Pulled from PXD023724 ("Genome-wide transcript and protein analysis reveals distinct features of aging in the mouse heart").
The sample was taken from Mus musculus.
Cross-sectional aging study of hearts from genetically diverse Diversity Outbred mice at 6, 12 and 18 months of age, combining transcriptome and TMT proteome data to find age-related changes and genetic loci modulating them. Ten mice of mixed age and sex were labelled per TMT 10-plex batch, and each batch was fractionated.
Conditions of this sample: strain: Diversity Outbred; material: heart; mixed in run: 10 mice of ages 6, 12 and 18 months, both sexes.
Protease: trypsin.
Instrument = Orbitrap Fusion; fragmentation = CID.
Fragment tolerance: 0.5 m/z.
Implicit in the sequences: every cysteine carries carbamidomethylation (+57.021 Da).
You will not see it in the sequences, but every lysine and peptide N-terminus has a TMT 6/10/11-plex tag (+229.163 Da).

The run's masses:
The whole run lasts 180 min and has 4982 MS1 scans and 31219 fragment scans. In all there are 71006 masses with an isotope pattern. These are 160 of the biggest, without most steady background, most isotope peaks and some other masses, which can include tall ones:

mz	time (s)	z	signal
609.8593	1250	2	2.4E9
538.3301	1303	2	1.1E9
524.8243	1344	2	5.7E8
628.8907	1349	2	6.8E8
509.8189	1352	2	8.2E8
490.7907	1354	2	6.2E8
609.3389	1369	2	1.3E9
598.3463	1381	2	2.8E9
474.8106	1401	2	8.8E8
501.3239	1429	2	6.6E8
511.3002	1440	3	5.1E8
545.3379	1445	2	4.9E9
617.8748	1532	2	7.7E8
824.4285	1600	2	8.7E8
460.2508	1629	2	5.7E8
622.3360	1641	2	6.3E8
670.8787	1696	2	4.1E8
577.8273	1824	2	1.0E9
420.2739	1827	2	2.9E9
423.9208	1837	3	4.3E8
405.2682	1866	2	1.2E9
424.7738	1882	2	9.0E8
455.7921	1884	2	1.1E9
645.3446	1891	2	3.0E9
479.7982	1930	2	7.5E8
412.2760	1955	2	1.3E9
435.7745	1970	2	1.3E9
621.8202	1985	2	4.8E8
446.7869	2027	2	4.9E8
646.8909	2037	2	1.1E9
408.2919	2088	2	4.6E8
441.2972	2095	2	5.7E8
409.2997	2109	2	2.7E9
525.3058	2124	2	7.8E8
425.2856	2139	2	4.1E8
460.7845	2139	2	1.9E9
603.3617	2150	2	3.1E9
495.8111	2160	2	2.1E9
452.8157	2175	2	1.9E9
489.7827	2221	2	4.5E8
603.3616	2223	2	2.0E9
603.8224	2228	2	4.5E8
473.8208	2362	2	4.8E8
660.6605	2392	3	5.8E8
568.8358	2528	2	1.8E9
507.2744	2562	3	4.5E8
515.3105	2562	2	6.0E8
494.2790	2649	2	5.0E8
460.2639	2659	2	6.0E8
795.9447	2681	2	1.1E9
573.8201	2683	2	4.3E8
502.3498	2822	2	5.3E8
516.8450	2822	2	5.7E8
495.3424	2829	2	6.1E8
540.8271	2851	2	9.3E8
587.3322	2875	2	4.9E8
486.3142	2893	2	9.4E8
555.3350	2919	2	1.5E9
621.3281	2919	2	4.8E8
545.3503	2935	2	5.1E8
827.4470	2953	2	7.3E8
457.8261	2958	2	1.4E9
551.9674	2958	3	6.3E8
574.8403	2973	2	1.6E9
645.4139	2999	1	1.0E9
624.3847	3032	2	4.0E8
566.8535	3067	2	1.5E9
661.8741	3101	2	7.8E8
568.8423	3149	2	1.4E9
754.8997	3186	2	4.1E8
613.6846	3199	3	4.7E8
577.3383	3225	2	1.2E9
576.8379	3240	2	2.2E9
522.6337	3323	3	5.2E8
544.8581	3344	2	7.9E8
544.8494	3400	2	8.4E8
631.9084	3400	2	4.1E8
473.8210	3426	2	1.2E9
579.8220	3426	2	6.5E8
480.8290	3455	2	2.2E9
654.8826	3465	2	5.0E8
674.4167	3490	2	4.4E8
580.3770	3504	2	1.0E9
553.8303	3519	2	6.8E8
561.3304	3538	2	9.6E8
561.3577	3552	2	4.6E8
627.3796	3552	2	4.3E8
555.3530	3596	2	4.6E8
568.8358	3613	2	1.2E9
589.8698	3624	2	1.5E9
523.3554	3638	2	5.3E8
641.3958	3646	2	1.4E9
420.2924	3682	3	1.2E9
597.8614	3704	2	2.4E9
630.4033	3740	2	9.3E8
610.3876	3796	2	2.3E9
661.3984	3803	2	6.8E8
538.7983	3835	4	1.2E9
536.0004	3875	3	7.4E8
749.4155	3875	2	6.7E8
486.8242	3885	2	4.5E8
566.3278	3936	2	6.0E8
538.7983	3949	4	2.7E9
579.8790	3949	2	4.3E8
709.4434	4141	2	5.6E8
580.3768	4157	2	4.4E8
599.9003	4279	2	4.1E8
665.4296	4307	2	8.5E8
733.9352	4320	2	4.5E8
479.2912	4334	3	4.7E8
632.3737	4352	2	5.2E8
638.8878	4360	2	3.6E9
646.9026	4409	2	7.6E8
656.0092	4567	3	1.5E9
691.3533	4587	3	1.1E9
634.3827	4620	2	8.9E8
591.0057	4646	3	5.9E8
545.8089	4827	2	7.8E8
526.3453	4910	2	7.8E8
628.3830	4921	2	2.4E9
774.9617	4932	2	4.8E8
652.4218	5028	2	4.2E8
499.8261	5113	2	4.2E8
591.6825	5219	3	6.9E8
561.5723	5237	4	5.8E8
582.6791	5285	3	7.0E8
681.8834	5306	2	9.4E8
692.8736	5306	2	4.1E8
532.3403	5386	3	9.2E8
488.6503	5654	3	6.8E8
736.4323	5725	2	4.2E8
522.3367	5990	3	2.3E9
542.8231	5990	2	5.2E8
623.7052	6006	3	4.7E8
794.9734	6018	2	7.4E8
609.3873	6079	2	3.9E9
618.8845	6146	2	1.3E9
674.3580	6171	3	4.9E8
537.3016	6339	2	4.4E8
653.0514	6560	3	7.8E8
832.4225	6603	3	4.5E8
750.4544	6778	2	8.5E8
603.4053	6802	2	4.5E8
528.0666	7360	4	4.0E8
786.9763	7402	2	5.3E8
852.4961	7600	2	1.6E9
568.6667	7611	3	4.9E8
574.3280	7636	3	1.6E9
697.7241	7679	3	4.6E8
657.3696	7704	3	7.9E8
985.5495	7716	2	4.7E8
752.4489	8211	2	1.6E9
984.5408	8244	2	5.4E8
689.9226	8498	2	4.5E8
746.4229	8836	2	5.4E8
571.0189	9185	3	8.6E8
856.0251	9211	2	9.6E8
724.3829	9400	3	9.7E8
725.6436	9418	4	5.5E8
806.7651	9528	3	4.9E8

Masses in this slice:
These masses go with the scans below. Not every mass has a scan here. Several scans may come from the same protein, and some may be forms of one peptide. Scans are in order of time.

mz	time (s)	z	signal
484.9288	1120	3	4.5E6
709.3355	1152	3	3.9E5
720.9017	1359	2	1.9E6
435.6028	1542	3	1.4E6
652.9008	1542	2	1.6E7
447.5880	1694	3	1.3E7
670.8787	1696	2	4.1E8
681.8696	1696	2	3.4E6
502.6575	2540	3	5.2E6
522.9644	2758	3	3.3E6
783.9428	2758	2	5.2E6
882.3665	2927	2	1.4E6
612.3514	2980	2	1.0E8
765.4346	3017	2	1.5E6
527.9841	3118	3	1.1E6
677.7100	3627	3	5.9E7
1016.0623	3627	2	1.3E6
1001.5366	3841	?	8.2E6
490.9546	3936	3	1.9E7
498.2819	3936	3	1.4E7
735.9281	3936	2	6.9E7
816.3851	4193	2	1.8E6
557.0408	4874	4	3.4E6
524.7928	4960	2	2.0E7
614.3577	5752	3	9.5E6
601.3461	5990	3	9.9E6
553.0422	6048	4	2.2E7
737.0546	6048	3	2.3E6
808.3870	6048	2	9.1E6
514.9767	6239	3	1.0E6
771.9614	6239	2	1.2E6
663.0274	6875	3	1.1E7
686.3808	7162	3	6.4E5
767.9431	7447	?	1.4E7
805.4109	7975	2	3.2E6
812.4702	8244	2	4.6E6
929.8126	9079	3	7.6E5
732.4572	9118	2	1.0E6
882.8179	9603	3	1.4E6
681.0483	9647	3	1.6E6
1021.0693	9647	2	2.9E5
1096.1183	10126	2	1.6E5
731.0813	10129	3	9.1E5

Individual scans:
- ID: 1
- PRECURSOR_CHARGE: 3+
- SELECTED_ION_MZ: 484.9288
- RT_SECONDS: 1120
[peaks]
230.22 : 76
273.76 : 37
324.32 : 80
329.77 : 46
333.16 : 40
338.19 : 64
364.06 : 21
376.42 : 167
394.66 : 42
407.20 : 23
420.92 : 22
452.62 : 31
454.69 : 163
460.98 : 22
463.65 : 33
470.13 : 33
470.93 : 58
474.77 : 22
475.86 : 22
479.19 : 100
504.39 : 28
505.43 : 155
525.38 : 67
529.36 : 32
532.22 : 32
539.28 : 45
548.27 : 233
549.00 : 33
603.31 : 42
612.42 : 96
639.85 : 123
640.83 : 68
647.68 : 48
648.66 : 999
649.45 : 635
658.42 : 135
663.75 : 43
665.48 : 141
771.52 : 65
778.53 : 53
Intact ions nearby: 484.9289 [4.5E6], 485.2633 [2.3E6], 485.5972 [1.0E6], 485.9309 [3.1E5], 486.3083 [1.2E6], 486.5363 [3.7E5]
Top candidate: CRELCEK
Probability correct: 99%
Assignments:
376.42,y1
454.69,y5^2
479.19,precursor-H2O^3
505.43,y2
529.36,b2-NH3
658.42,b3-NH3
665.48,y3
778.53,y4

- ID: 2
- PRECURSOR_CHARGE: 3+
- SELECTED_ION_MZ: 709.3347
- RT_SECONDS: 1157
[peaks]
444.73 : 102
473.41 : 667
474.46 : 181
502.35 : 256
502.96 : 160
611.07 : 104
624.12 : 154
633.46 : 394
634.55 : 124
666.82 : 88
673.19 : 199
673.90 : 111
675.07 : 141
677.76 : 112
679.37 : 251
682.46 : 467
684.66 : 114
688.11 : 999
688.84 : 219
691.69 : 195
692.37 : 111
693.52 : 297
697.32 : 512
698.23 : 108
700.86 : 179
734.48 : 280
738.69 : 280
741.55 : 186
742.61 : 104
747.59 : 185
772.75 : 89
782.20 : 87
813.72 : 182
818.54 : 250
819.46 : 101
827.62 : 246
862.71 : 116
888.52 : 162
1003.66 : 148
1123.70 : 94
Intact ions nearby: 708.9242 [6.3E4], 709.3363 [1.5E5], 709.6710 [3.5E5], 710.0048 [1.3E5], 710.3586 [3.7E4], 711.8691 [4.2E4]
Top candidate: CHTIM[Oxidation]N[Deamidated]CTQTCPK
Probability correct: 98%
Assignments:
444.73,b5^2
473.41,y2
474.46,y2+i
502.35,b6^2
633.46,y3
634.55,y3+i
688.11,b9-H2O^2
693.52,y9^2
734.48,y4
741.55,b4
742.61,b4+i
747.59,b10^2
818.54,b11-H2O^2
827.62,b11^2
888.52,b5
1003.66,b6
1123.70,y7

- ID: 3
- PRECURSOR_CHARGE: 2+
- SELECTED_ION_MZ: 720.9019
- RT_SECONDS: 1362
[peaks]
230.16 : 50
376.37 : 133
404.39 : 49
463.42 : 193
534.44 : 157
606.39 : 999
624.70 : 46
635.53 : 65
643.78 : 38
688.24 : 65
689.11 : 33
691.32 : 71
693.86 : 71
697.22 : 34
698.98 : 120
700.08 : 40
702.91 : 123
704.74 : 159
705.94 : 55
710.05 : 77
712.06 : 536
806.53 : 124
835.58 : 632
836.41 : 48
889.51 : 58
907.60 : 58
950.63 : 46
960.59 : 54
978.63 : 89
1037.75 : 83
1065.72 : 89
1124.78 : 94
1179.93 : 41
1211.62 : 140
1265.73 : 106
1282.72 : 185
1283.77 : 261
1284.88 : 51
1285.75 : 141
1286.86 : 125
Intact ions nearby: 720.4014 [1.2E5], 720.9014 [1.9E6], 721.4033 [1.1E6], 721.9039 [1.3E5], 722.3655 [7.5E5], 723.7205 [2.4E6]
Top candidate: SSSDLSTASK
Probability correct: 99%
Assignments:
376.37,y1 or a2
404.39,b2
463.42,y2 or a3
534.44,y3
606.39,b4
635.53,y4
712.06,precursor-H2O^2
806.53,b6
835.58,y6
836.41,y6+i
889.51,b7-H2O
907.60,b7
960.59,b8-H2O
978.63,b8
1037.75,y8
1065.72,b9
1124.78,y9

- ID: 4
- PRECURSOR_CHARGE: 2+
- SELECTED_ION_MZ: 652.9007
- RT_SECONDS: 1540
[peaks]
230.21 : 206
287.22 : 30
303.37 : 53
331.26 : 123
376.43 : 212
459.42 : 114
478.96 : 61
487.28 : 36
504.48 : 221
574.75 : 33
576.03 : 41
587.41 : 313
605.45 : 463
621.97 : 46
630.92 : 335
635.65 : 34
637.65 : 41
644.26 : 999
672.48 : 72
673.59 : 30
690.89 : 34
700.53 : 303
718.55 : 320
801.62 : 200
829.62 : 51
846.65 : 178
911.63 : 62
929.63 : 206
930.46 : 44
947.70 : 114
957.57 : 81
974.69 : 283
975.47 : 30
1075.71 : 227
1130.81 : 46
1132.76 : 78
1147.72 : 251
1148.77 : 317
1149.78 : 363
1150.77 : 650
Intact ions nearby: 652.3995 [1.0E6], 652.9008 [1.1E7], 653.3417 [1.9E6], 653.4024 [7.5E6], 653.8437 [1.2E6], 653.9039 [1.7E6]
Top candidate: TQQLTQK
Probability correct: 99%
Assignments:
303.37,a1
331.26,b1
376.43,y1
459.42,b2
478.96,y6-H2O^2
504.48,y2
587.41,b3
605.45,y3
644.26,precursor-H2O^2
672.48,a4
700.53,b4
718.55,y4
801.62,b5
829.62,y5-NH3
846.65,y5
911.63,b6-H2O
929.63,b6
930.46,b6+i
957.57,y6-NH3
974.69,y6

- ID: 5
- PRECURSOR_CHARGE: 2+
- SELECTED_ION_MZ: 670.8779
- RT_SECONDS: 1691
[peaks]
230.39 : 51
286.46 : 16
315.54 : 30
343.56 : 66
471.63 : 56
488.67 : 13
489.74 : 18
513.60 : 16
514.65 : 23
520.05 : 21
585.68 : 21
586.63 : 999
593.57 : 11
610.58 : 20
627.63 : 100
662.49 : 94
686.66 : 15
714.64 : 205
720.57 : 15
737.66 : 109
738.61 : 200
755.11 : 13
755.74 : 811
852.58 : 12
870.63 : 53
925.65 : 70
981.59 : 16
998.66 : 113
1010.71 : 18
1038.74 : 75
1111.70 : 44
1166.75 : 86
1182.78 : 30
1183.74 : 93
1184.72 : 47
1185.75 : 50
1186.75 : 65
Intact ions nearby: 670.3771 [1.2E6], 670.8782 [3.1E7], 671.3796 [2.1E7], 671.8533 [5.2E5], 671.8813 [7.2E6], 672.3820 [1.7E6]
Top candidate: LQDQPNIQR
Probability correct: 99%
Assignments:
315.54,a1
343.56,b1
471.63,b2
586.63,b3
627.63,y5
714.64,b4
737.66,y6-H2O
738.61,y6-NH3
755.74,y6
870.63,y7
925.65,b6
998.66,y8
1038.74,b7
1166.75,b8

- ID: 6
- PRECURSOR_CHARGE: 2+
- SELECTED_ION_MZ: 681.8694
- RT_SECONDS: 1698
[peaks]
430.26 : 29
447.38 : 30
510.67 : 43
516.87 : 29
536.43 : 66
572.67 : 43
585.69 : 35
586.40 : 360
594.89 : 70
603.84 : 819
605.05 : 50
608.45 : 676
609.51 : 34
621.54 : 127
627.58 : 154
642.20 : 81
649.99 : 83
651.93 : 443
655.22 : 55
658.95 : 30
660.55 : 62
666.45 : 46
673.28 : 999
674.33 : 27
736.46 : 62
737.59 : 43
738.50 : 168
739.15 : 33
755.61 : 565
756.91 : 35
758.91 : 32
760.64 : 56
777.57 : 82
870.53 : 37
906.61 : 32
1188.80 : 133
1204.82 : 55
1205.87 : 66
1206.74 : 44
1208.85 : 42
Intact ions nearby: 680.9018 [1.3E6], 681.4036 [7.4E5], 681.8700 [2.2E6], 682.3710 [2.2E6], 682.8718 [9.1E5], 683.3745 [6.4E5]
Against scan 5, this peptide measures about 21.98 Da heavier. The peaks in common include that scan's y5 and y6. Moved by the same mass: scan 5's b3 to 608.45, b4 to 736.46, b8 to 1188.80.
Top candidate: LQDQPNIQR with a sodium ion in place of a proton (+21.982 Da); the site is not settled
Probability correct: 90%
Assignments:
608.45,b3
627.58,y5
673.28,precursor-H2O^2
736.46,b4
738.50,y6-NH3
755.61,y6
1188.80,b8

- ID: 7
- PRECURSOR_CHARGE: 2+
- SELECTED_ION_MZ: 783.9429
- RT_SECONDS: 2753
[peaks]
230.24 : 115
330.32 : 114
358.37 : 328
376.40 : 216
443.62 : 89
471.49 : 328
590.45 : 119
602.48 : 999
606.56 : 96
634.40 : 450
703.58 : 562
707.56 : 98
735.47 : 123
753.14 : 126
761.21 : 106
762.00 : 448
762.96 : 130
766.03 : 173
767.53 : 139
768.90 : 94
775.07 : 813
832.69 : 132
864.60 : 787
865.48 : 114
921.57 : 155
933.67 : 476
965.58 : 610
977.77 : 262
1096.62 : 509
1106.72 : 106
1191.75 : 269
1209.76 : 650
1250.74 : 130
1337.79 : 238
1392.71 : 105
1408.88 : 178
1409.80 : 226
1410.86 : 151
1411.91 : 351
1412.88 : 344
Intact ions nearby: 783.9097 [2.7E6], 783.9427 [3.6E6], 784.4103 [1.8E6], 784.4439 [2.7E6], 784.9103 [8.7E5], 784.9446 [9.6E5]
Top candidate: QLYTETPEK
Probability correct: 99%
Assignments:
330.32,a1
358.37,b1
376.40,y1
471.49,b2
602.48,y3
606.56,a3
634.40,b3
703.58,y4
707.56,a4
735.47,b4
775.07,precursor-H2O^2
832.69,y5
864.60,b5
865.48,b5+i
933.67,y6
965.58,b6
1096.62,y7
1191.75,b8
1209.76,y8

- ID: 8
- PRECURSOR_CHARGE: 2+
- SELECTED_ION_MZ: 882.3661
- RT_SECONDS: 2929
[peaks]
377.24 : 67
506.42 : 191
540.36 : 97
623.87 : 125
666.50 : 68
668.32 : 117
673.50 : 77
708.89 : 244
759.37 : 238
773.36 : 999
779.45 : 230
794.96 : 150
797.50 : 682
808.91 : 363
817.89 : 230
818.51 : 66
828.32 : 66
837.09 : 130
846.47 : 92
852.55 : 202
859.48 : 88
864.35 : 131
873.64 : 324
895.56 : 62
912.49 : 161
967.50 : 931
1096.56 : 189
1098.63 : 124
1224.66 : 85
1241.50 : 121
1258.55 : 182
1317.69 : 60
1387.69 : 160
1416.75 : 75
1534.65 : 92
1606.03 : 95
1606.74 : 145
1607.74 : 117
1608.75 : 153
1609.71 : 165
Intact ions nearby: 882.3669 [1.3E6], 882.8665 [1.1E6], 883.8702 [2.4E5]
Top candidate: FECGEDEQVAEAE and a sodium ion in place of a proton (+21.982 Da), position not fixed by the fragments
Probability correct: 90%
Assignments:
377.24,b1
506.42,b2
540.36,y5
666.50,b3
668.32,y6
779.45,y7-H2O
797.50,y7
852.55,b5
873.64,precursor-H2O^2
895.56,y8-NH3
912.49,y8
967.50,b6
1096.56,b7
1098.63,y10
1224.66,b8
1241.50,y11-NH3
1258.55,y11
1387.69,y12

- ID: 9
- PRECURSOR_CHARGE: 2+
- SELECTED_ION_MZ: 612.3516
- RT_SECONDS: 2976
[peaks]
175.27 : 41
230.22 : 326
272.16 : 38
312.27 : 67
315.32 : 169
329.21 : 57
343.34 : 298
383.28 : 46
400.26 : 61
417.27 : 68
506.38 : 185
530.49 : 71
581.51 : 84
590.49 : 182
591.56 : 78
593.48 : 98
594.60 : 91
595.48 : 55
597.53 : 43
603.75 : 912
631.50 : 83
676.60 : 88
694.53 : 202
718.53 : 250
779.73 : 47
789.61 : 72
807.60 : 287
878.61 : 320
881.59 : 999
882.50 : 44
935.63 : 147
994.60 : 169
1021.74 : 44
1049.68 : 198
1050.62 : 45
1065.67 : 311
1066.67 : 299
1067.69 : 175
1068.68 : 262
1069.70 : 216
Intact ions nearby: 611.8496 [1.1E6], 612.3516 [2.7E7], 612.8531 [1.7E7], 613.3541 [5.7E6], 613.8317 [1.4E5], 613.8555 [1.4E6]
Top candidate: IYSTLAGNR
Probability correct: 99%
Assignments:
175.27,y1
272.16,y2-NH3
315.32,a1
329.21,y3-NH3
343.34,b1
400.26,y4-NH3
417.27,y4
506.38,b2
530.49,y5
593.48,b3
603.75,precursor-H2O^2
631.50,y6
676.60,b4-H2O
694.53,b4
718.53,y7
789.61,b5-H2O
807.60,b5
878.61,b6
881.59,y8
882.50,y8+i
935.63,b7
1021.74,a8
1049.68,b8
1050.62,b8+i

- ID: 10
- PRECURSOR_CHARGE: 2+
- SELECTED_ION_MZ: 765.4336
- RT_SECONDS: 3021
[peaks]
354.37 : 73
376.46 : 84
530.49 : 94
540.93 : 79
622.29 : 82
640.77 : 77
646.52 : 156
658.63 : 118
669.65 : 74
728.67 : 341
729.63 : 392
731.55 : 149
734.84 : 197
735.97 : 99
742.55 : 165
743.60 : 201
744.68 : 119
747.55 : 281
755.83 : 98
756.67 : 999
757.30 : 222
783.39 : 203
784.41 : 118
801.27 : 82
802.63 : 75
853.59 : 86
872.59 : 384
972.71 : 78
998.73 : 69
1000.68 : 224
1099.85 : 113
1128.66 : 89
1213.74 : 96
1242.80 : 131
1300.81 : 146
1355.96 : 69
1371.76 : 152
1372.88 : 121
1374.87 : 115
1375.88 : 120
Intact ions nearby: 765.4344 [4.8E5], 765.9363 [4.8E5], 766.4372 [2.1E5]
Top candidate: SNTNLLQQNLR
Probability correct: 98%
Assignments:
530.49,y4
646.52,b4
658.63,y5
731.55,a5
742.55,b5-NH3
756.67,precursor-H2O^2
872.59,b6
972.71,a7
998.73,y8
1000.68,b7
1099.85,y9
1128.66,b8
1213.74,y10
1242.80,b9
1355.96,b10

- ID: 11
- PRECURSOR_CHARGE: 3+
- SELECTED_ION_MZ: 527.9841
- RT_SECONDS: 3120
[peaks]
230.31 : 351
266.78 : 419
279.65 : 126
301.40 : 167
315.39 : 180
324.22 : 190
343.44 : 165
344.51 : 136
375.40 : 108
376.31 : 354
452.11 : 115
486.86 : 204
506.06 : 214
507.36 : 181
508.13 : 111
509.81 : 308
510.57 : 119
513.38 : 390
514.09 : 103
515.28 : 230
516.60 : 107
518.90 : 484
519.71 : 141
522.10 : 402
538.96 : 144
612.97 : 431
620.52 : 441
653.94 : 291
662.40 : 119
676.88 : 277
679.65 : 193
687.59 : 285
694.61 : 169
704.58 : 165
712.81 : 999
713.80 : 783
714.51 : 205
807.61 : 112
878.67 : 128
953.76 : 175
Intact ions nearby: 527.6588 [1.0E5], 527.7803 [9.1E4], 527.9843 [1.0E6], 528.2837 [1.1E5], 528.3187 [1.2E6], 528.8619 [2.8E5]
Against scan 9, this peptide measures about 358.24 Da heavier. Shared peaks include scan 9's b1, b4, b5 and b6.
Top candidate: IYSTLAGN[Deamidated]RK
Probability correct: 99%
Assignments:
266.78,y2^2
315.39,a1
324.22,y3^2
343.44,b1
376.31,y1
515.28,y2-NH3
522.10,precursor-H2O^3
538.96,y8^2
620.52,y9^2
694.61,b4
704.58,y4
807.61,b5
878.67,b6

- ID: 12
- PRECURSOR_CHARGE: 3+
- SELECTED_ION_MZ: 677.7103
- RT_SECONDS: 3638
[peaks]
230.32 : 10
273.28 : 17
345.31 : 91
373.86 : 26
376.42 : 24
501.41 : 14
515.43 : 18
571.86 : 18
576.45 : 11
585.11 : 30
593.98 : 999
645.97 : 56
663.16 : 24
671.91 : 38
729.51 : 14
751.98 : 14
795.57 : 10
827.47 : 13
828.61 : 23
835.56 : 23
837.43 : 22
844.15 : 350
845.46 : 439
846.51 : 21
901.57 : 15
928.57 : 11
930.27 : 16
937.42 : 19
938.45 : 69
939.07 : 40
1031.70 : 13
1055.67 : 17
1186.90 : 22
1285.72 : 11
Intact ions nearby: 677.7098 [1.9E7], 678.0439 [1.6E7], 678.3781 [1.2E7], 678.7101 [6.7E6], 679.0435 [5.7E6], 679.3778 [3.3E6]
Top candidate: DPSSNDPLTETIRK
Probability correct: 99%
Assignments:
345.31,b1
373.86,y4^2
376.42,y1
585.11,y8-H2O^2
593.98,y8^2
671.91,precursor-H2O^3
844.15,y13^2
845.46,b6
846.51,b6+i
1055.67,b8
1186.90,y8
1285.72,b10

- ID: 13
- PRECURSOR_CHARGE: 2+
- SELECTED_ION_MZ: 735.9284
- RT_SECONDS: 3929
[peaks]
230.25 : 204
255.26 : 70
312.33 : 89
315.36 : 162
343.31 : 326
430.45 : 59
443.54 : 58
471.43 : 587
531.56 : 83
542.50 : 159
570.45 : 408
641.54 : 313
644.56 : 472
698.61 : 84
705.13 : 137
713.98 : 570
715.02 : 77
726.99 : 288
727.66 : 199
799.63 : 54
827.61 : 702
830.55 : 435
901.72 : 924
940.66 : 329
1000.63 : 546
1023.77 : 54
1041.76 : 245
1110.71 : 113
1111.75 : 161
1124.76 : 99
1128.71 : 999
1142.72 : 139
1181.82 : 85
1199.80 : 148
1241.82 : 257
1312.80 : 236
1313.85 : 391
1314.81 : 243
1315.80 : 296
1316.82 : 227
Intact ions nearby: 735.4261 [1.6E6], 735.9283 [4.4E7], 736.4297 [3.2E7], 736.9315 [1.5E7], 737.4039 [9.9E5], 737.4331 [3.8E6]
Top candidate: LQVAGEITTGPR
Probability correct: 99%
Assignments:
255.26,y2-NH3
312.33,y3-NH3
315.36,a1
343.31,b1
430.45,y4
443.54,a2
471.43,b2
531.56,y5
542.50,a3
570.45,b3
641.54,b4
644.56,y6
698.61,b5
726.99,precursor-H2O^2
799.63,a6
827.61,b6
830.55,y8
901.72,y9
940.66,b7
1000.63,y10
1023.77,b8-H2O
1041.76,b8
1110.71,y11-H2O
1111.75,y11-NH3
1124.76,b9-H2O
1128.71,y11
1142.72,b9
1181.82,b10-H2O
1199.80,b10

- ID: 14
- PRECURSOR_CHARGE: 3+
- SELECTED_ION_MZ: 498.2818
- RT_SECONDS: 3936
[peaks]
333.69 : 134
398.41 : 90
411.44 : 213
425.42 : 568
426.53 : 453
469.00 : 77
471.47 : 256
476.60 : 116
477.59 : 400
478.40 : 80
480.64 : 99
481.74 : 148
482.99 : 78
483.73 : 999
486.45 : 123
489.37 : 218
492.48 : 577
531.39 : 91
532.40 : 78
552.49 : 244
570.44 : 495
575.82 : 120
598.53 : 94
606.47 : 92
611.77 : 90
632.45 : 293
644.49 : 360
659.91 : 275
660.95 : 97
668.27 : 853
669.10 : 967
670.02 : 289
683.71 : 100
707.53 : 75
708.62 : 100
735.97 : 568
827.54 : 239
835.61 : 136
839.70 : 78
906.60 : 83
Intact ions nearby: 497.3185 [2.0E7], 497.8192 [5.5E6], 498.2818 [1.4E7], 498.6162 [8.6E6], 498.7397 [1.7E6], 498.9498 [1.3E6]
Relative to scan 13, this peptide measures about 21.98 Da heavier. The peaks in common include scan 13's b2, b3, y5 and y6.
Top candidate: LQVAGEITTGPR + a sodium ion in place of a proton (+21.982 Da) (site open)
Probability correct: 90%
Assignments:
398.41,y7^2
425.42,b6^2
471.47,b2
481.74,b7^2
492.48,precursor-H2O^3
531.39,y5
552.49,b3-H2O
570.44,b3
575.82,y11^2
611.77,b10^2
644.49,y6
659.91,b11^2

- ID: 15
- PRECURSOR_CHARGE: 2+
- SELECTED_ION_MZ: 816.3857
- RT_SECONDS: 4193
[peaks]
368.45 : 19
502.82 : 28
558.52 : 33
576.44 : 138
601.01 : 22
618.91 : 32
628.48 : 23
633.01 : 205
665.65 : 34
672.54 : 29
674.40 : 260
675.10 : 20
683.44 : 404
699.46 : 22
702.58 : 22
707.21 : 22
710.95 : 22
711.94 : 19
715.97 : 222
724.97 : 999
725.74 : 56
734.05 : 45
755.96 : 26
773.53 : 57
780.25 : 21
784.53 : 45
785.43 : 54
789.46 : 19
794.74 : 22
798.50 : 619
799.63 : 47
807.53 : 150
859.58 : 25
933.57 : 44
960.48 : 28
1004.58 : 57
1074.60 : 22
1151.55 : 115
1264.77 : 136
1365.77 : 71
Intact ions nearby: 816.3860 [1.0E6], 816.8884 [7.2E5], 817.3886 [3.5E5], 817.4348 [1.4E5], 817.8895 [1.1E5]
Top candidate: EAQNTCAM[Oxidation]LTTF
Probability correct: 99%
Assignments:
368.45,y3
558.52,b3
628.48,y5
672.54,b4
699.46,y6
773.53,b5
807.53,precursor-H2O^2
859.58,y7
933.57,b6
960.48,y8
1004.58,b7
1074.60,y9
1151.55,b8
1264.77,b9
1365.77,b10

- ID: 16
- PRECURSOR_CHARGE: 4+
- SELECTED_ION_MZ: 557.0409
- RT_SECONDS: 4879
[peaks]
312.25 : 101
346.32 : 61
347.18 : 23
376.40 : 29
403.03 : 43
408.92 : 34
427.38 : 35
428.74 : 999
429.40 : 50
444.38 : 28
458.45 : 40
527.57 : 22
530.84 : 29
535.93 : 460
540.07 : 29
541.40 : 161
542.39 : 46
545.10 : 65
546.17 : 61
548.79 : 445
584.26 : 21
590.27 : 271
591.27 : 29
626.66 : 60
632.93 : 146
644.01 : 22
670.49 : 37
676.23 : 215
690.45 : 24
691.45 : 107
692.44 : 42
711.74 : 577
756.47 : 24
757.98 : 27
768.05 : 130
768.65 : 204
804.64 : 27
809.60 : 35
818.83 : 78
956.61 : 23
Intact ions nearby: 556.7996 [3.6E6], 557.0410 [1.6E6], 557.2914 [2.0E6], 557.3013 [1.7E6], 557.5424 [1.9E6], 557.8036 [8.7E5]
Top candidate: VEVRPM[Oxidation]MYVALTYDHR
Probability correct: 50%
Could also be: VEVRPMM[Oxidation]YVALTYDHR, 50%
These differ only in where the modification sits.
Assignments for the leading candidate:
312.25,y2
346.32,y5^2
427.38,y3
458.45,b2
545.10,b7^2
590.27,y4 or y14^3
676.23,b9^2
691.45,y5
692.44,y5+i
711.74,b10^2
768.05,b11^2
804.64,y6
818.83,b12^2

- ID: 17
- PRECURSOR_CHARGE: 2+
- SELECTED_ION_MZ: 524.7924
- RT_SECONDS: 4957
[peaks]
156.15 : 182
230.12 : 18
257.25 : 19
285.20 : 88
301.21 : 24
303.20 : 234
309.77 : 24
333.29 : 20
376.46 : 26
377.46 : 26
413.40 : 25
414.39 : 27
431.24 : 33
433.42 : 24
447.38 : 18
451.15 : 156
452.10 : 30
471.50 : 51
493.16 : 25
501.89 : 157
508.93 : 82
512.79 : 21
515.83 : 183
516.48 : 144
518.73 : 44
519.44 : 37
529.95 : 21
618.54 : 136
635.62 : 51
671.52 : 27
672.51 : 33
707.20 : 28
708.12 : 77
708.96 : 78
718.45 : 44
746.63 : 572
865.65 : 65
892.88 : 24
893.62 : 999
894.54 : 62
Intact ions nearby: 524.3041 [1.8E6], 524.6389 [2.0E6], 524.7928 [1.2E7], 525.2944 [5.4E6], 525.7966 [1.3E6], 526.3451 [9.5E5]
Top candidate: ALGFQFH
Probability correct: 99%
Assignments:
156.15,y1
285.20,y2-H2O
301.21,b1
303.20,y2
413.40,y3-H2O
431.24,y3
471.50,b3
515.83,precursor-H2O^2
618.54,b4
746.63,b5
865.65,a6
893.62,b6
894.54,b6+i

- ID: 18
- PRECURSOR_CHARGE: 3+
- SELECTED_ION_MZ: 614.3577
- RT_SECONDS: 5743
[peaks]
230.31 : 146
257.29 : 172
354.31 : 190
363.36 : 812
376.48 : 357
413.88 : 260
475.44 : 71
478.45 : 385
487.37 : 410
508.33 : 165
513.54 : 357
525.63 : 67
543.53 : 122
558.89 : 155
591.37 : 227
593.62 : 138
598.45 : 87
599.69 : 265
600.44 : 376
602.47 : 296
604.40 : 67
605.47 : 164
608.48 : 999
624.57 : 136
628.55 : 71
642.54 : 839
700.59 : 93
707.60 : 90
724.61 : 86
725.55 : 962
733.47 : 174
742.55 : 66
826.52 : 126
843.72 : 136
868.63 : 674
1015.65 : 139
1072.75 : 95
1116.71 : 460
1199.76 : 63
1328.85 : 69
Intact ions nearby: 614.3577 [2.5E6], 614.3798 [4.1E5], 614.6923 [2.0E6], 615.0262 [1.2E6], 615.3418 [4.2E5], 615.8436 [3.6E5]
Top candidate: IVTVPEFTPDHK
Probability correct: 99%
Assignments:
257.29,y2^2
363.36,y4^2
376.48,y1
413.88,y5^2
478.45,y6-H2O^2
487.37,y6^2
508.33,b7^2
513.54,y2
525.63,b3-H2O
543.53,b3
558.89,b8^2
591.37,y8-H2O^2
598.45,b9-H2O^2
600.44,y8^2
608.48,precursor-H2O^3
624.57,b4-H2O
628.55,y3
642.54,b4
700.59,y10^2
724.61,b11-H2O^2
725.55,y4
733.47,b11^2
826.52,y5
868.63,b6
1015.65,b7
1116.71,b8
1199.76,y8
1328.85,b10

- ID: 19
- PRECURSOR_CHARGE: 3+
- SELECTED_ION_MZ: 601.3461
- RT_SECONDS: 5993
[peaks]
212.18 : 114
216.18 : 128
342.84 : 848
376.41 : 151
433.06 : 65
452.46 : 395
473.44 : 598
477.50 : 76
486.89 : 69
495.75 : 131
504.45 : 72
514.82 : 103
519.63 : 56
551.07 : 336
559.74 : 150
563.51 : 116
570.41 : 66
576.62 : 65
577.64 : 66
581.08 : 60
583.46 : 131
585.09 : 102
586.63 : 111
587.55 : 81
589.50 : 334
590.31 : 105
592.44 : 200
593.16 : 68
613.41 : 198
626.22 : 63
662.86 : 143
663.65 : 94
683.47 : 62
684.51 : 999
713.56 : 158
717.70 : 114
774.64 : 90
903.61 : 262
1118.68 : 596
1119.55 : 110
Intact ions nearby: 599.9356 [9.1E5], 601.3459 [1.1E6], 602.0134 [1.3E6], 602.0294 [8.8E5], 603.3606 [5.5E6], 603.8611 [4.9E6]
Top candidate: LNIFGESQPNPK
Probability correct: 99%
Assignments:
342.84,y4^2
376.41,y1
452.46,b6^2
473.44,y2
486.89,b7-H2O^2
495.75,b7^2
514.82,y7^2
551.07,b8-H2O^2
559.74,b8^2
684.51,y4
774.64,b5
903.61,b6
1118.68,b8
1119.55,b8+i

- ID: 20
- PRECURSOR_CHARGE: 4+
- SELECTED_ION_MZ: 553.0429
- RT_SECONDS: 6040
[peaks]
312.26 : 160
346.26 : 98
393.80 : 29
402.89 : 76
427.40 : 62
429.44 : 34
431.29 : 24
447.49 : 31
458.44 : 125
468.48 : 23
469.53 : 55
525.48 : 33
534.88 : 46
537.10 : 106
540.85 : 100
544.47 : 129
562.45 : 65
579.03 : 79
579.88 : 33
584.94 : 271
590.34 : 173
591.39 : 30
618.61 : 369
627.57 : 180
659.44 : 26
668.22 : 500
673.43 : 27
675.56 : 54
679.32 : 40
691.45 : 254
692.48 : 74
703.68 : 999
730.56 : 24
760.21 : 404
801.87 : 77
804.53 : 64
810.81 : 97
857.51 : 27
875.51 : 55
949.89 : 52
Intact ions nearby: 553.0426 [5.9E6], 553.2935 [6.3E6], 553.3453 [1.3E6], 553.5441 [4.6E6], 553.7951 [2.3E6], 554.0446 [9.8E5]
Top candidate: VEVRPMMYVALTYDHR
Probability correct: 99%
Assignments:
312.26,y2
346.26,y5^2
402.89,y6^2
427.40,y3
458.44,b2
537.10,b7^2
584.94,y14^3
590.34,y4
591.39,y4+i
618.61,b8^2
668.22,b9^2
673.43,y5-H2O
691.45,y5
692.48,y5+i
703.68,b10^2
760.21,b11^2
804.53,y6
810.81,b12^2
857.51,y7-H2O
875.51,y7

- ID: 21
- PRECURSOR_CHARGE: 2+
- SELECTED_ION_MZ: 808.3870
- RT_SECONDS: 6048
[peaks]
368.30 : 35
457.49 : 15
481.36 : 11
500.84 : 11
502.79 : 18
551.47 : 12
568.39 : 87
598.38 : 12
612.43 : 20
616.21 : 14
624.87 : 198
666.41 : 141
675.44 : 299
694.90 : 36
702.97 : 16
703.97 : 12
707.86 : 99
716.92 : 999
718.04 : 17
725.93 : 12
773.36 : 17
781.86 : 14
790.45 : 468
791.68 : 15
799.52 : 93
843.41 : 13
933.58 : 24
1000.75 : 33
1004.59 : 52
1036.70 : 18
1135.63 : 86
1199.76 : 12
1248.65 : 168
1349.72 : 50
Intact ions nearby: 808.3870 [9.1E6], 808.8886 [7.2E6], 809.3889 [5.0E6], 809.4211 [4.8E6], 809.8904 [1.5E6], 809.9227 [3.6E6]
Relative to scan 15, the neutral mass is about 16.00 Da lighter. The peaks in common include scan 15's b6, b7 and y3. Moved by the same mass: that scan's b8 to 1135.63, b9 to 1248.65, b10 to 1349.72, y5 to 612.43.
Top candidate: EAQNTCAMLTTF
Probability correct: 90%
Assignments:
368.30,y3
481.36,y4
612.43,y5
799.52,precursor-H2O^2
933.58,b6
1004.59,b7
1135.63,b8
1248.65,b9
1349.72,b10

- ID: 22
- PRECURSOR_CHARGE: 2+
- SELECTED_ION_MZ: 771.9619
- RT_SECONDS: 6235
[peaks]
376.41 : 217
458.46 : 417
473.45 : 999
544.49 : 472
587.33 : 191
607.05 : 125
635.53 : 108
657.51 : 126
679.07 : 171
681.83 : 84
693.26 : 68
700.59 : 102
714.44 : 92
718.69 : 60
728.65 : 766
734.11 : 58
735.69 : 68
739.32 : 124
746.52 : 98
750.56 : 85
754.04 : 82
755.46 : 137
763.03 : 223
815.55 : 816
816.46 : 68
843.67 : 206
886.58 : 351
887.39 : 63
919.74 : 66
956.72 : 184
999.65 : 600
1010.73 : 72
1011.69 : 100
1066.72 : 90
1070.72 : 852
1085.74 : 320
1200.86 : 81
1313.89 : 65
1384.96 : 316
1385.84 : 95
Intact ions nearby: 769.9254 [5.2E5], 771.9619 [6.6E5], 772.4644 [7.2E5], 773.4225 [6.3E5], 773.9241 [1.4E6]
Top candidate: IDELDAIAPK
Probability correct: 99%
Assignments:
376.41,y1
458.46,b2
473.45,y2
544.49,y3
587.33,b3
657.51,y4
700.59,b4
728.65,y5
763.03,precursor-H2O^2
815.55,b5
816.46,b5+i
843.67,y6
886.58,b6
887.39,b6+i
956.72,y7
999.65,b7
1070.72,b8
1085.74,y8
1200.86,y9

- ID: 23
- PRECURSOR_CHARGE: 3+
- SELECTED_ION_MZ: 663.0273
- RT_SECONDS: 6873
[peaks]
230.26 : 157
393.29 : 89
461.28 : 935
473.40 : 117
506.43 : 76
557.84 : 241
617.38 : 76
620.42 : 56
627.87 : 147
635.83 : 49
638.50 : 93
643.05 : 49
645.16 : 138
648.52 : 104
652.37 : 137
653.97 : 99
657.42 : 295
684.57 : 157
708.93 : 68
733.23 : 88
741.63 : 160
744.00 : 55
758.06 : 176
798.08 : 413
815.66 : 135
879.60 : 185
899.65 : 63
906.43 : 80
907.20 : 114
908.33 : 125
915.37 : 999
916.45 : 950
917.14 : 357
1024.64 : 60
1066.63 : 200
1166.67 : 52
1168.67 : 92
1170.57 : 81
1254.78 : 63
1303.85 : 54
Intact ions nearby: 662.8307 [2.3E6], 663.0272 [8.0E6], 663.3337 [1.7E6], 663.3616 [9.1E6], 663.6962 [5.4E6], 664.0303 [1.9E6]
Compared with scan 19, the neutral mass is about 185.04 Da heavier. Shared peaks include scan 19's y2. Moved by the same mass, divided by the ion's charge: scan 19's b8 to 1303.85 (b9 here), b8^2 to 652.37 (b9^2 here).
Top candidate: YLNIFGESQPNPK plus a sodium ion in place of a proton (+21.982 Da), site not determined
Probability correct: 90%
Assignments:
393.29,b1
473.40,y2
506.43,b2
620.42,b3
627.87,y9^2
652.37,b9^2
657.42,precursor-H2O^3
684.57,y4 or y10^2
741.63,y11^2
758.06,b11^2
798.08,y12^2
899.65,y6
1254.78,y9
1303.85,b9

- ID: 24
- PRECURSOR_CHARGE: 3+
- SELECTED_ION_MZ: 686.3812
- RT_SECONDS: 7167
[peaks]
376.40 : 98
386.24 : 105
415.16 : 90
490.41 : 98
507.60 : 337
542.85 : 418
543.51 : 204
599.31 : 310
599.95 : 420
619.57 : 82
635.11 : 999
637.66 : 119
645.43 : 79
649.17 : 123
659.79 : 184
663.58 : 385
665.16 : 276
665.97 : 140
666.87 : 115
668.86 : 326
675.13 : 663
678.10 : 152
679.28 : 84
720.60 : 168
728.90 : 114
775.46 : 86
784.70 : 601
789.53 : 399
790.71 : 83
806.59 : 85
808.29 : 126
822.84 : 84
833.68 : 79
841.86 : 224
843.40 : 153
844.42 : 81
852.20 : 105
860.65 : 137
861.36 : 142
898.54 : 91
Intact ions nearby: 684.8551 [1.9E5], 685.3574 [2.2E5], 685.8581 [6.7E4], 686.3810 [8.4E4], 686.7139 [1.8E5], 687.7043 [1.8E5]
Top candidate: ALM[Oxidation]AYAFALAGNQNK
Probability correct: 90%
Assignments:
376.40,y1
386.24,a2
490.41,y2
507.60,b7^2
542.85,b8^2
599.31,b9^2
635.11,b10^2
663.58,b11^2
720.60,b12^2
775.46,b13-H2O^2
784.70,b13^2
789.53,y5
790.71,y5+i
822.84,y13^2
843.40,y6-NH3
844.42,y6-NH3+i
860.65,y6

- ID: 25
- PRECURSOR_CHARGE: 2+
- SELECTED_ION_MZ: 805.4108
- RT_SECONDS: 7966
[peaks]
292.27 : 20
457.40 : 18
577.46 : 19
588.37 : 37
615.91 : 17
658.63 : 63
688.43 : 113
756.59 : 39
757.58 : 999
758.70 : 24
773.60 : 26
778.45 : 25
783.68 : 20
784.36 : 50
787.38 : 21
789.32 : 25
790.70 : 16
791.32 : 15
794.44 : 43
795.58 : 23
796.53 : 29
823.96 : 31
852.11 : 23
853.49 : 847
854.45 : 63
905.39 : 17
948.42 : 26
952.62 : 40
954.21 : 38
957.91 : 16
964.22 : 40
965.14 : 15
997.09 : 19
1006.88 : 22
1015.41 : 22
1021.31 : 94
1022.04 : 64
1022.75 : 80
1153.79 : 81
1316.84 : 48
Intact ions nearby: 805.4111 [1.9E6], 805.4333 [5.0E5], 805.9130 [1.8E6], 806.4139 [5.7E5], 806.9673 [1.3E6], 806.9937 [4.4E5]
Top candidate: AEEVVPPAMYQF
Probability correct: 99%
Assignments:
457.40,y3
588.37,y4
658.63,b4
756.59,y6
757.58,b5
758.70,b5+i
796.53,precursor-H2O^2
853.49,y7
854.45,y7+i
952.62,y8
1022.75,b8
1153.79,b9
1316.84,b10

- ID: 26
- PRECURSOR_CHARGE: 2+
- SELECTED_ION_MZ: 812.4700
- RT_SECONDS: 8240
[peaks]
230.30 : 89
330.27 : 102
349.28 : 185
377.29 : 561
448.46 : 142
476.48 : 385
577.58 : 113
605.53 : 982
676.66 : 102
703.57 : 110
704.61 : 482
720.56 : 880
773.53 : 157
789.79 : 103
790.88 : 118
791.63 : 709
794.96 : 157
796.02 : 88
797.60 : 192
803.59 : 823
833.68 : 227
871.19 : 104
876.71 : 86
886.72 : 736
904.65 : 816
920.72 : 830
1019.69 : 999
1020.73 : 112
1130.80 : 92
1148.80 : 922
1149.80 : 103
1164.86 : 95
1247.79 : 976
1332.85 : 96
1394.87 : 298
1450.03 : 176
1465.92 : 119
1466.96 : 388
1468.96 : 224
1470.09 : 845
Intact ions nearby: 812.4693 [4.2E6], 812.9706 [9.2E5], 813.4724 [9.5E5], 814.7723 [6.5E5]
Top candidate: FVEVSLPYSVVR
Probability correct: 99%
Assignments:
349.28,a1
377.29,b1
448.46,a2
476.48,b2
577.58,a3
605.53,b3
676.66,a4
703.57,y6-NH3
704.61,b4
720.56,y6
773.53,b5-H2O
791.63,b5
803.59,precursor-H2O^2
833.68,y7
876.71,a6
886.72,b6-H2O
904.65,b6
920.72,y8
1019.69,y9
1020.73,y9+i
1130.80,y10-H2O
1148.80,y10
1149.80,y10+i
1164.86,b8
1247.79,y11
1332.85,b10-H2O
1450.03,b11

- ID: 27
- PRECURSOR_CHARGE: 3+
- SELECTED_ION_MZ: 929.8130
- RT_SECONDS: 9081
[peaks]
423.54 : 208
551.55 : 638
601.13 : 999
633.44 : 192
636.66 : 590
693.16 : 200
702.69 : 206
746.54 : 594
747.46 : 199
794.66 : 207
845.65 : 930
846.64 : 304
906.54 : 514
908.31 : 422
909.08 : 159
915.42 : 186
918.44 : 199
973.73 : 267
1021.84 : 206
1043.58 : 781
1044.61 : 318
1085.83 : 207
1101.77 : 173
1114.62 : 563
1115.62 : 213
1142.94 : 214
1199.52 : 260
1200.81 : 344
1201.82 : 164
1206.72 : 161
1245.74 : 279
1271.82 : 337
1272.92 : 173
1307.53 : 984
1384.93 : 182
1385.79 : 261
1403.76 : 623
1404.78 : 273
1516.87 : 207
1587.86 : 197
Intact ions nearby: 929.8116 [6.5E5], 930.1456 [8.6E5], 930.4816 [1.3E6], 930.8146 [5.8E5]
Top candidate: FQQLVQQVALGTMAHCQNLTDR
Probability correct: 99%
Assignments:
423.54,b5^2
551.55,b7^2
601.13,b8^2
633.44,b3
636.66,b9^2
693.16,b10^2
702.69,y12^2
746.54,y6 or b4
794.66,y14^2
845.65,b5
846.64,b5+i
906.54,y7
908.31,y16^2
973.73,b6
1021.84,b16^2 or y18^2
1043.58,y8
1044.61,y8+i
1085.83,b17^2
1101.77,b7
1114.62,y9
1115.62,y9+i
1142.94,b18^2
1199.52,b19^2
1200.81,b8
1201.82,b8+i
1245.74,y10
1271.82,b9
1272.92,b9+i
1307.53,b21^2
1384.93,b10
1403.76,y12
1404.78,y12+i
1516.87,y13
1587.86,y14

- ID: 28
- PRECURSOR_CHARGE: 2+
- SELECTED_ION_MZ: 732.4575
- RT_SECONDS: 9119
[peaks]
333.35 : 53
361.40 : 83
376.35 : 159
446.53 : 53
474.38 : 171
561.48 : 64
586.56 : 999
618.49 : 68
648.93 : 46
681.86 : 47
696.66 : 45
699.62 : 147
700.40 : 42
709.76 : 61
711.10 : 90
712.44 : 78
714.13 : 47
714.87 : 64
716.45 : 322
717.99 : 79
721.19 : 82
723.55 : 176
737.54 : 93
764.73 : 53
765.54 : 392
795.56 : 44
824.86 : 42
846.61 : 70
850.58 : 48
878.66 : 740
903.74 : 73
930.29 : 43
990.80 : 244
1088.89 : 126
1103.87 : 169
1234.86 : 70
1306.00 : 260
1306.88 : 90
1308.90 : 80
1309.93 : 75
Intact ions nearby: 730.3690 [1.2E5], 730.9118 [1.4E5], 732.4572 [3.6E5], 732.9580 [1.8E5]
Top candidate: MLSGFIPLK
Probability correct: 99%
Assignments:
333.35,a1
361.40,b1
376.35,y1
446.53,a2
474.38,b2
561.48,b3
586.56,y3
618.49,b4
699.62,y4
723.55,precursor-H2O^2
737.54,a5
765.54,b5
846.61,y5
850.58,a6
878.66,b6
903.74,y6
990.80,y7
1088.89,b8
1103.87,y8

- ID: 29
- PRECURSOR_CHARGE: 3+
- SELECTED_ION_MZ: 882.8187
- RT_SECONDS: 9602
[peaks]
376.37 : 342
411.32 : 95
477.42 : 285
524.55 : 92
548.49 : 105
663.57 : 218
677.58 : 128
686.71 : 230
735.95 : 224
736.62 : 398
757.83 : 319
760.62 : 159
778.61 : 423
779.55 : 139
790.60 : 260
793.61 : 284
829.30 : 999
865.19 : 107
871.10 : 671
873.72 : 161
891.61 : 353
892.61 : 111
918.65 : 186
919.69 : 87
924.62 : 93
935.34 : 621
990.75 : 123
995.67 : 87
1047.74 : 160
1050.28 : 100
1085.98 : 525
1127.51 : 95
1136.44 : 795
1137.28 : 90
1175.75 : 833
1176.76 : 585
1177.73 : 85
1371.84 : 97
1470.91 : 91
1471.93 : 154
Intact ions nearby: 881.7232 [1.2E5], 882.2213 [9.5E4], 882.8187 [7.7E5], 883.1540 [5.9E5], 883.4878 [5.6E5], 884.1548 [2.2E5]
Top candidate: ASAFALQEQPVVN[Deamidated]AVIDDATK
Probability correct: 80%
Could also be: ASAFALQEQ[Deamidated]PVVNAVIDDATK, 15%
These differ only in where the modification sits.
Assignments for the leading candidate:
376.37,y1
477.42,y2
524.55,b8^2
548.49,y3
663.57,y4
677.58,b5 or b11-H2O^2
686.71,b11^2
735.95,b12^2
736.62,y12^2
760.62,y5-H2O
778.61,y5
779.55,y5+i
790.60,b6
793.61,b13^2
829.30,b14^2
865.19,y14^2
891.61,y6
892.61,y6+i
918.65,b7
919.69,b7+i
935.34,b16^2
990.75,y7
1047.74,b8
1050.28,b18^2
1085.98,b19^2
1136.44,b20^2
1175.75,b9
1176.76,y9
1177.73,y9+i
1371.84,b11
1470.91,b12
1471.93,y12

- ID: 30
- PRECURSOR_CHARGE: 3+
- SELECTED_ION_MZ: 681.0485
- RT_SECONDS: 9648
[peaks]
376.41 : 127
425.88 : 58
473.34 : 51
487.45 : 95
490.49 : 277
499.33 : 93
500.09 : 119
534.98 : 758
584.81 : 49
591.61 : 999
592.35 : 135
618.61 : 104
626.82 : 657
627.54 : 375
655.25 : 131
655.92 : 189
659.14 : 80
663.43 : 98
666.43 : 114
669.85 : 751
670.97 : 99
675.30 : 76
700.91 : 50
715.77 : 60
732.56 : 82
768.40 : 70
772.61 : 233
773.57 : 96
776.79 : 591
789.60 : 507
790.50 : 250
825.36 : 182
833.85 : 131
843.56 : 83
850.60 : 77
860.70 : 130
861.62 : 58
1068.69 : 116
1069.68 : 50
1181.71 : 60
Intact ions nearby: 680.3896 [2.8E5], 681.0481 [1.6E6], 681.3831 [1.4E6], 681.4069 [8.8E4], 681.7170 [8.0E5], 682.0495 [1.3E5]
Against scan 24, the neutral mass is about 16.00 Da lighter. Shared peaks include that scan's y1, y2, y5 and y6. Shifted by that mass, divided by the ion's charge: scan 24's b7^2 to 499.33, b8^2 to 534.98, b9^2 to 591.61, b10^2 to 626.82, b13^2 to 776.79.
Top candidate: ALMAYAFALAGNQNK
Probability correct: 99%
Assignments:
376.41,y1
425.88,b6^2
473.34,y2-NH3
487.45,y7^2
490.49,y2
499.33,b7^2
534.98,b8^2
591.61,b9^2
618.61,y3
626.82,b10^2
675.30,precursor-H2O^3
732.56,y4
772.61,y5-NH3
773.57,y5-NH3+i
776.79,b13^2
789.60,y5
790.50,y5+i
833.85,b14^2
843.56,y6-NH3
850.60,b6
860.70,y6
861.62,y6+i
1068.69,b8
1069.68,b8+i
1181.71,b9

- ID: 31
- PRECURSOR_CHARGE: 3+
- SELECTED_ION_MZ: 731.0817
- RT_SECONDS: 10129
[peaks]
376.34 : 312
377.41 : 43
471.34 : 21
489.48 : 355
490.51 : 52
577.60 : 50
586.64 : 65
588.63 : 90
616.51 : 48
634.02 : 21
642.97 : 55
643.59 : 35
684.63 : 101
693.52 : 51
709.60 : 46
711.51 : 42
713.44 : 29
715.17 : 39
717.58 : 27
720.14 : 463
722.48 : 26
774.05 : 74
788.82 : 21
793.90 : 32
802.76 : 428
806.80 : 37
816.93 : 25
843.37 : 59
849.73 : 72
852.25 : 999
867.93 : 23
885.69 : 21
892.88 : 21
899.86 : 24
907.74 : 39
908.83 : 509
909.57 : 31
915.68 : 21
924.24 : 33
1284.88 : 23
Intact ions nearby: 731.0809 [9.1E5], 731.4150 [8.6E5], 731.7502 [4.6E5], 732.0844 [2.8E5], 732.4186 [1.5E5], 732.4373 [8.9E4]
Top candidate: GGGNTPGNTWLTAFVLK
Probability correct: 99%
Assignments:
376.34,y1
377.41,y1+i
489.48,y2
490.51,y2+i
577.60,b10-H2O^2
586.64,b10^2
588.63,y3
616.51,b5
634.02,b11-H2O^2
642.97,b11^2
684.63,b12-H2O^2
693.52,b12^2
711.51,y10^2
713.44,b6
717.58,y4-H2O
720.14,b13-H2O^2
802.76,b14^2
806.80,y5
852.25,b15^2
907.74,y6
908.83,b16^2
915.68,y15-H2O^2
1284.88,b11

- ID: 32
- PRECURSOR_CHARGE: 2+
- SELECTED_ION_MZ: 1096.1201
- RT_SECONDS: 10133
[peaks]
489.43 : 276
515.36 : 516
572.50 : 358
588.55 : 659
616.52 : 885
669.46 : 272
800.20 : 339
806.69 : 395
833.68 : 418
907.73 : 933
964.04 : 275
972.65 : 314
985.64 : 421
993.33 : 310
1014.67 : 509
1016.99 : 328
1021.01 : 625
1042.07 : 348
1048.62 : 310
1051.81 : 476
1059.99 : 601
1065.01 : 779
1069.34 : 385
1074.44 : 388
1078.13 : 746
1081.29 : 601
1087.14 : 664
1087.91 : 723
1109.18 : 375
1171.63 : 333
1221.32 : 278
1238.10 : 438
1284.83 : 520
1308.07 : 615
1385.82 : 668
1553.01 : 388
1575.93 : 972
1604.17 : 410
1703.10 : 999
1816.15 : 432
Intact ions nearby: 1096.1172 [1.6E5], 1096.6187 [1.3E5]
Same neutral mass as scan 31, in a different charge state and at about the same time. The peaks in common include scan 31's b5, b11, y2, y3, y5 and y6.
Top candidate: GGGNTPGNTWLTAFVLK
Probability correct: 99%
Assignments:
489.43,y2
515.36,b4
588.55,y3
616.52,b5
806.69,y5
907.73,y6
985.64,b9
1021.01,y7
1087.14,precursor-H2O^2
1171.63,b10
1284.83,b11
1308.07,y9
1385.82,b12
1575.93,y12
1703.10,b15
1816.15,b16

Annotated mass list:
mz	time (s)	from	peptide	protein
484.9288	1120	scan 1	CRELCEK	Stip1
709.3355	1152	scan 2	CHTIM[Oxidation]N[Deamidated]CTQTCPK	Sdhb
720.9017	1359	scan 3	SSSDLSTASK	Pzp
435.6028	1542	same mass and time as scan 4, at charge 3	TQQLTQK	Mug1 (or a close relative)
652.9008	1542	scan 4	TQQLTQK	Mug1 (or a close relative)
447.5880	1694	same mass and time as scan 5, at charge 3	LQDQPNIQR	Pzp
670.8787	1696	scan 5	LQDQPNIQR	Pzp
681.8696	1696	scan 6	LQDQPNIQR plus a sodium ion in place of a proton (+21.982 Da), site not determined	Pzp
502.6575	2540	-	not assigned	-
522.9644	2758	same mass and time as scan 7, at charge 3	QLYTETPEK	Mug1 (or a close relative)
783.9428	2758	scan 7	QLYTETPEK	Mug1 (or a close relative)
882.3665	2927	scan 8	FECGEDEQVAEAE plus a sodium ion in place of a proton (+21.982 Da), site not determined	Tsfm
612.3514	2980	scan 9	IYSTLAGNR	Slc25a13
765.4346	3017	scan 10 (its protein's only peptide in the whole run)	SNTNLLQQNLR	Dock1 (rests on one peptide)
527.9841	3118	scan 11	IYSTLAGN[Deamidated]RK	Slc25a13
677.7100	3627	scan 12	DPSSNDPLTETIRK	Mug1
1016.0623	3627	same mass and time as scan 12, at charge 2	DPSSNDPLTETIRK	Mug1
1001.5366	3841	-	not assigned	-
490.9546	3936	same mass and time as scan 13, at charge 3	LQVAGEITTGPR	Slc25a13 (or a close relative)
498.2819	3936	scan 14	LQVAGEITTGPR with a sodium ion in place of a proton (+21.982 Da) (unlocalised)	Slc25a13 (or a close relative)
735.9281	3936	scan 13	LQVAGEITTGPR	Slc25a13 (or a close relative)
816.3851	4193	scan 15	EAQNTCAM[Oxidation]LTTF	Dlst
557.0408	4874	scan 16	VEVRPM[Oxidation]MYVALTYDHR (site uncertain)	Dlst
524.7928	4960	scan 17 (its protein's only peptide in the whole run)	ALGFQFH	Timm44 (rests on one peptide)
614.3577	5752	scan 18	IVTVPEFTPDHK	Ttn (or a close relative)
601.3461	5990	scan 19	LNIFGESQPNPK	Slc25a13
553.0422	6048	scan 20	VEVRPMMYVALTYDHR	Dlst
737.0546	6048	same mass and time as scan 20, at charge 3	VEVRPMMYVALTYDHR	Dlst
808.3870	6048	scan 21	EAQNTCAMLTTF	Dlst
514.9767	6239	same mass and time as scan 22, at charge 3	IDELDAIAPK	Vcp
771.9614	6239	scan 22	IDELDAIAPK	Vcp
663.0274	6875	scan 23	YLNIFGESQPNPK with a sodium ion in place of a proton (+21.982 Da); the site is not settled	Slc25a13
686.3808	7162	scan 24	ALM[Oxidation]AYAFALAGNQNK	Mug1
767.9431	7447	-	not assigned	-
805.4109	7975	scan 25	AEEVVPPAMYQF	Micos13
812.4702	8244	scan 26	FVEVSLPYSVVR	Mug1 (or a close relative)
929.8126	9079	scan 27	FQQLVQQVALGTMAHCQNLTDR	Tsfm
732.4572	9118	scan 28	MLSGFIPLK	Mug1 (or a close relative)
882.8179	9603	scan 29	ASAFALQEQPVVN[Deamidated]AVIDDATK (site uncertain)	Dlst
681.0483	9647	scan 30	ALMAYAFALAGNQNK	Mug1
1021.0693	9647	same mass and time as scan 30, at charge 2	ALMAYAFALAGNQNK	Mug1
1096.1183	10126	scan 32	GGGNTPGNTWLTAFVLK	Pzp
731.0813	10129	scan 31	GGGNTPGNTWLTAFVLK	Pzp

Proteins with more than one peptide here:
- Scans 3, 5, 6, 31 and 32: 3 peptides of Pregnancy zone protein (Pzp, Q61838). These scans cover residues 1044-1060, 1242-1251 and 1418-1426 of its 1495 residues.
- Scans 4, 7, 12, 24, 26, 28 and 30: 6 peptides of Murinoglobulin-1 (Mug1, P28665). These scans cover residues 38-46, 722-735, 795-806, 995-1001, 1150-1164 and 1387-1395 of its 1476 residues. 4 of the peptides could also come from a close relative.
- Scans 8 and 27: 2 peptides of Elongation factor Ts, mitochondrial (Tsfm, Q9CZR8). These scans cover residues 133-154 and 312-324 of its 324 residues.
- Scans 9, 11, 13, 14, 19 and 23: 5 peptides of Electrogenic aspartate/glutamate antiporter SLC25A13, mitochondrial (Slc25a13, Q9QXX4). These scans cover residues 44-56, 236-245 and 457-468 of its 676 residues. 1 of the peptides could also come from a close relative.
- Scans 15, 16, 20, 21 and 29: 3 peptides of Dihydrolipoyllysine-residue succinyltransferase component of 2-oxoglutarate dehydrogenase complex, mitochondrial (Dlst, Q9D2G2). These scans cover residues 241-252, 288-308 and 411-426 of its 454 residues.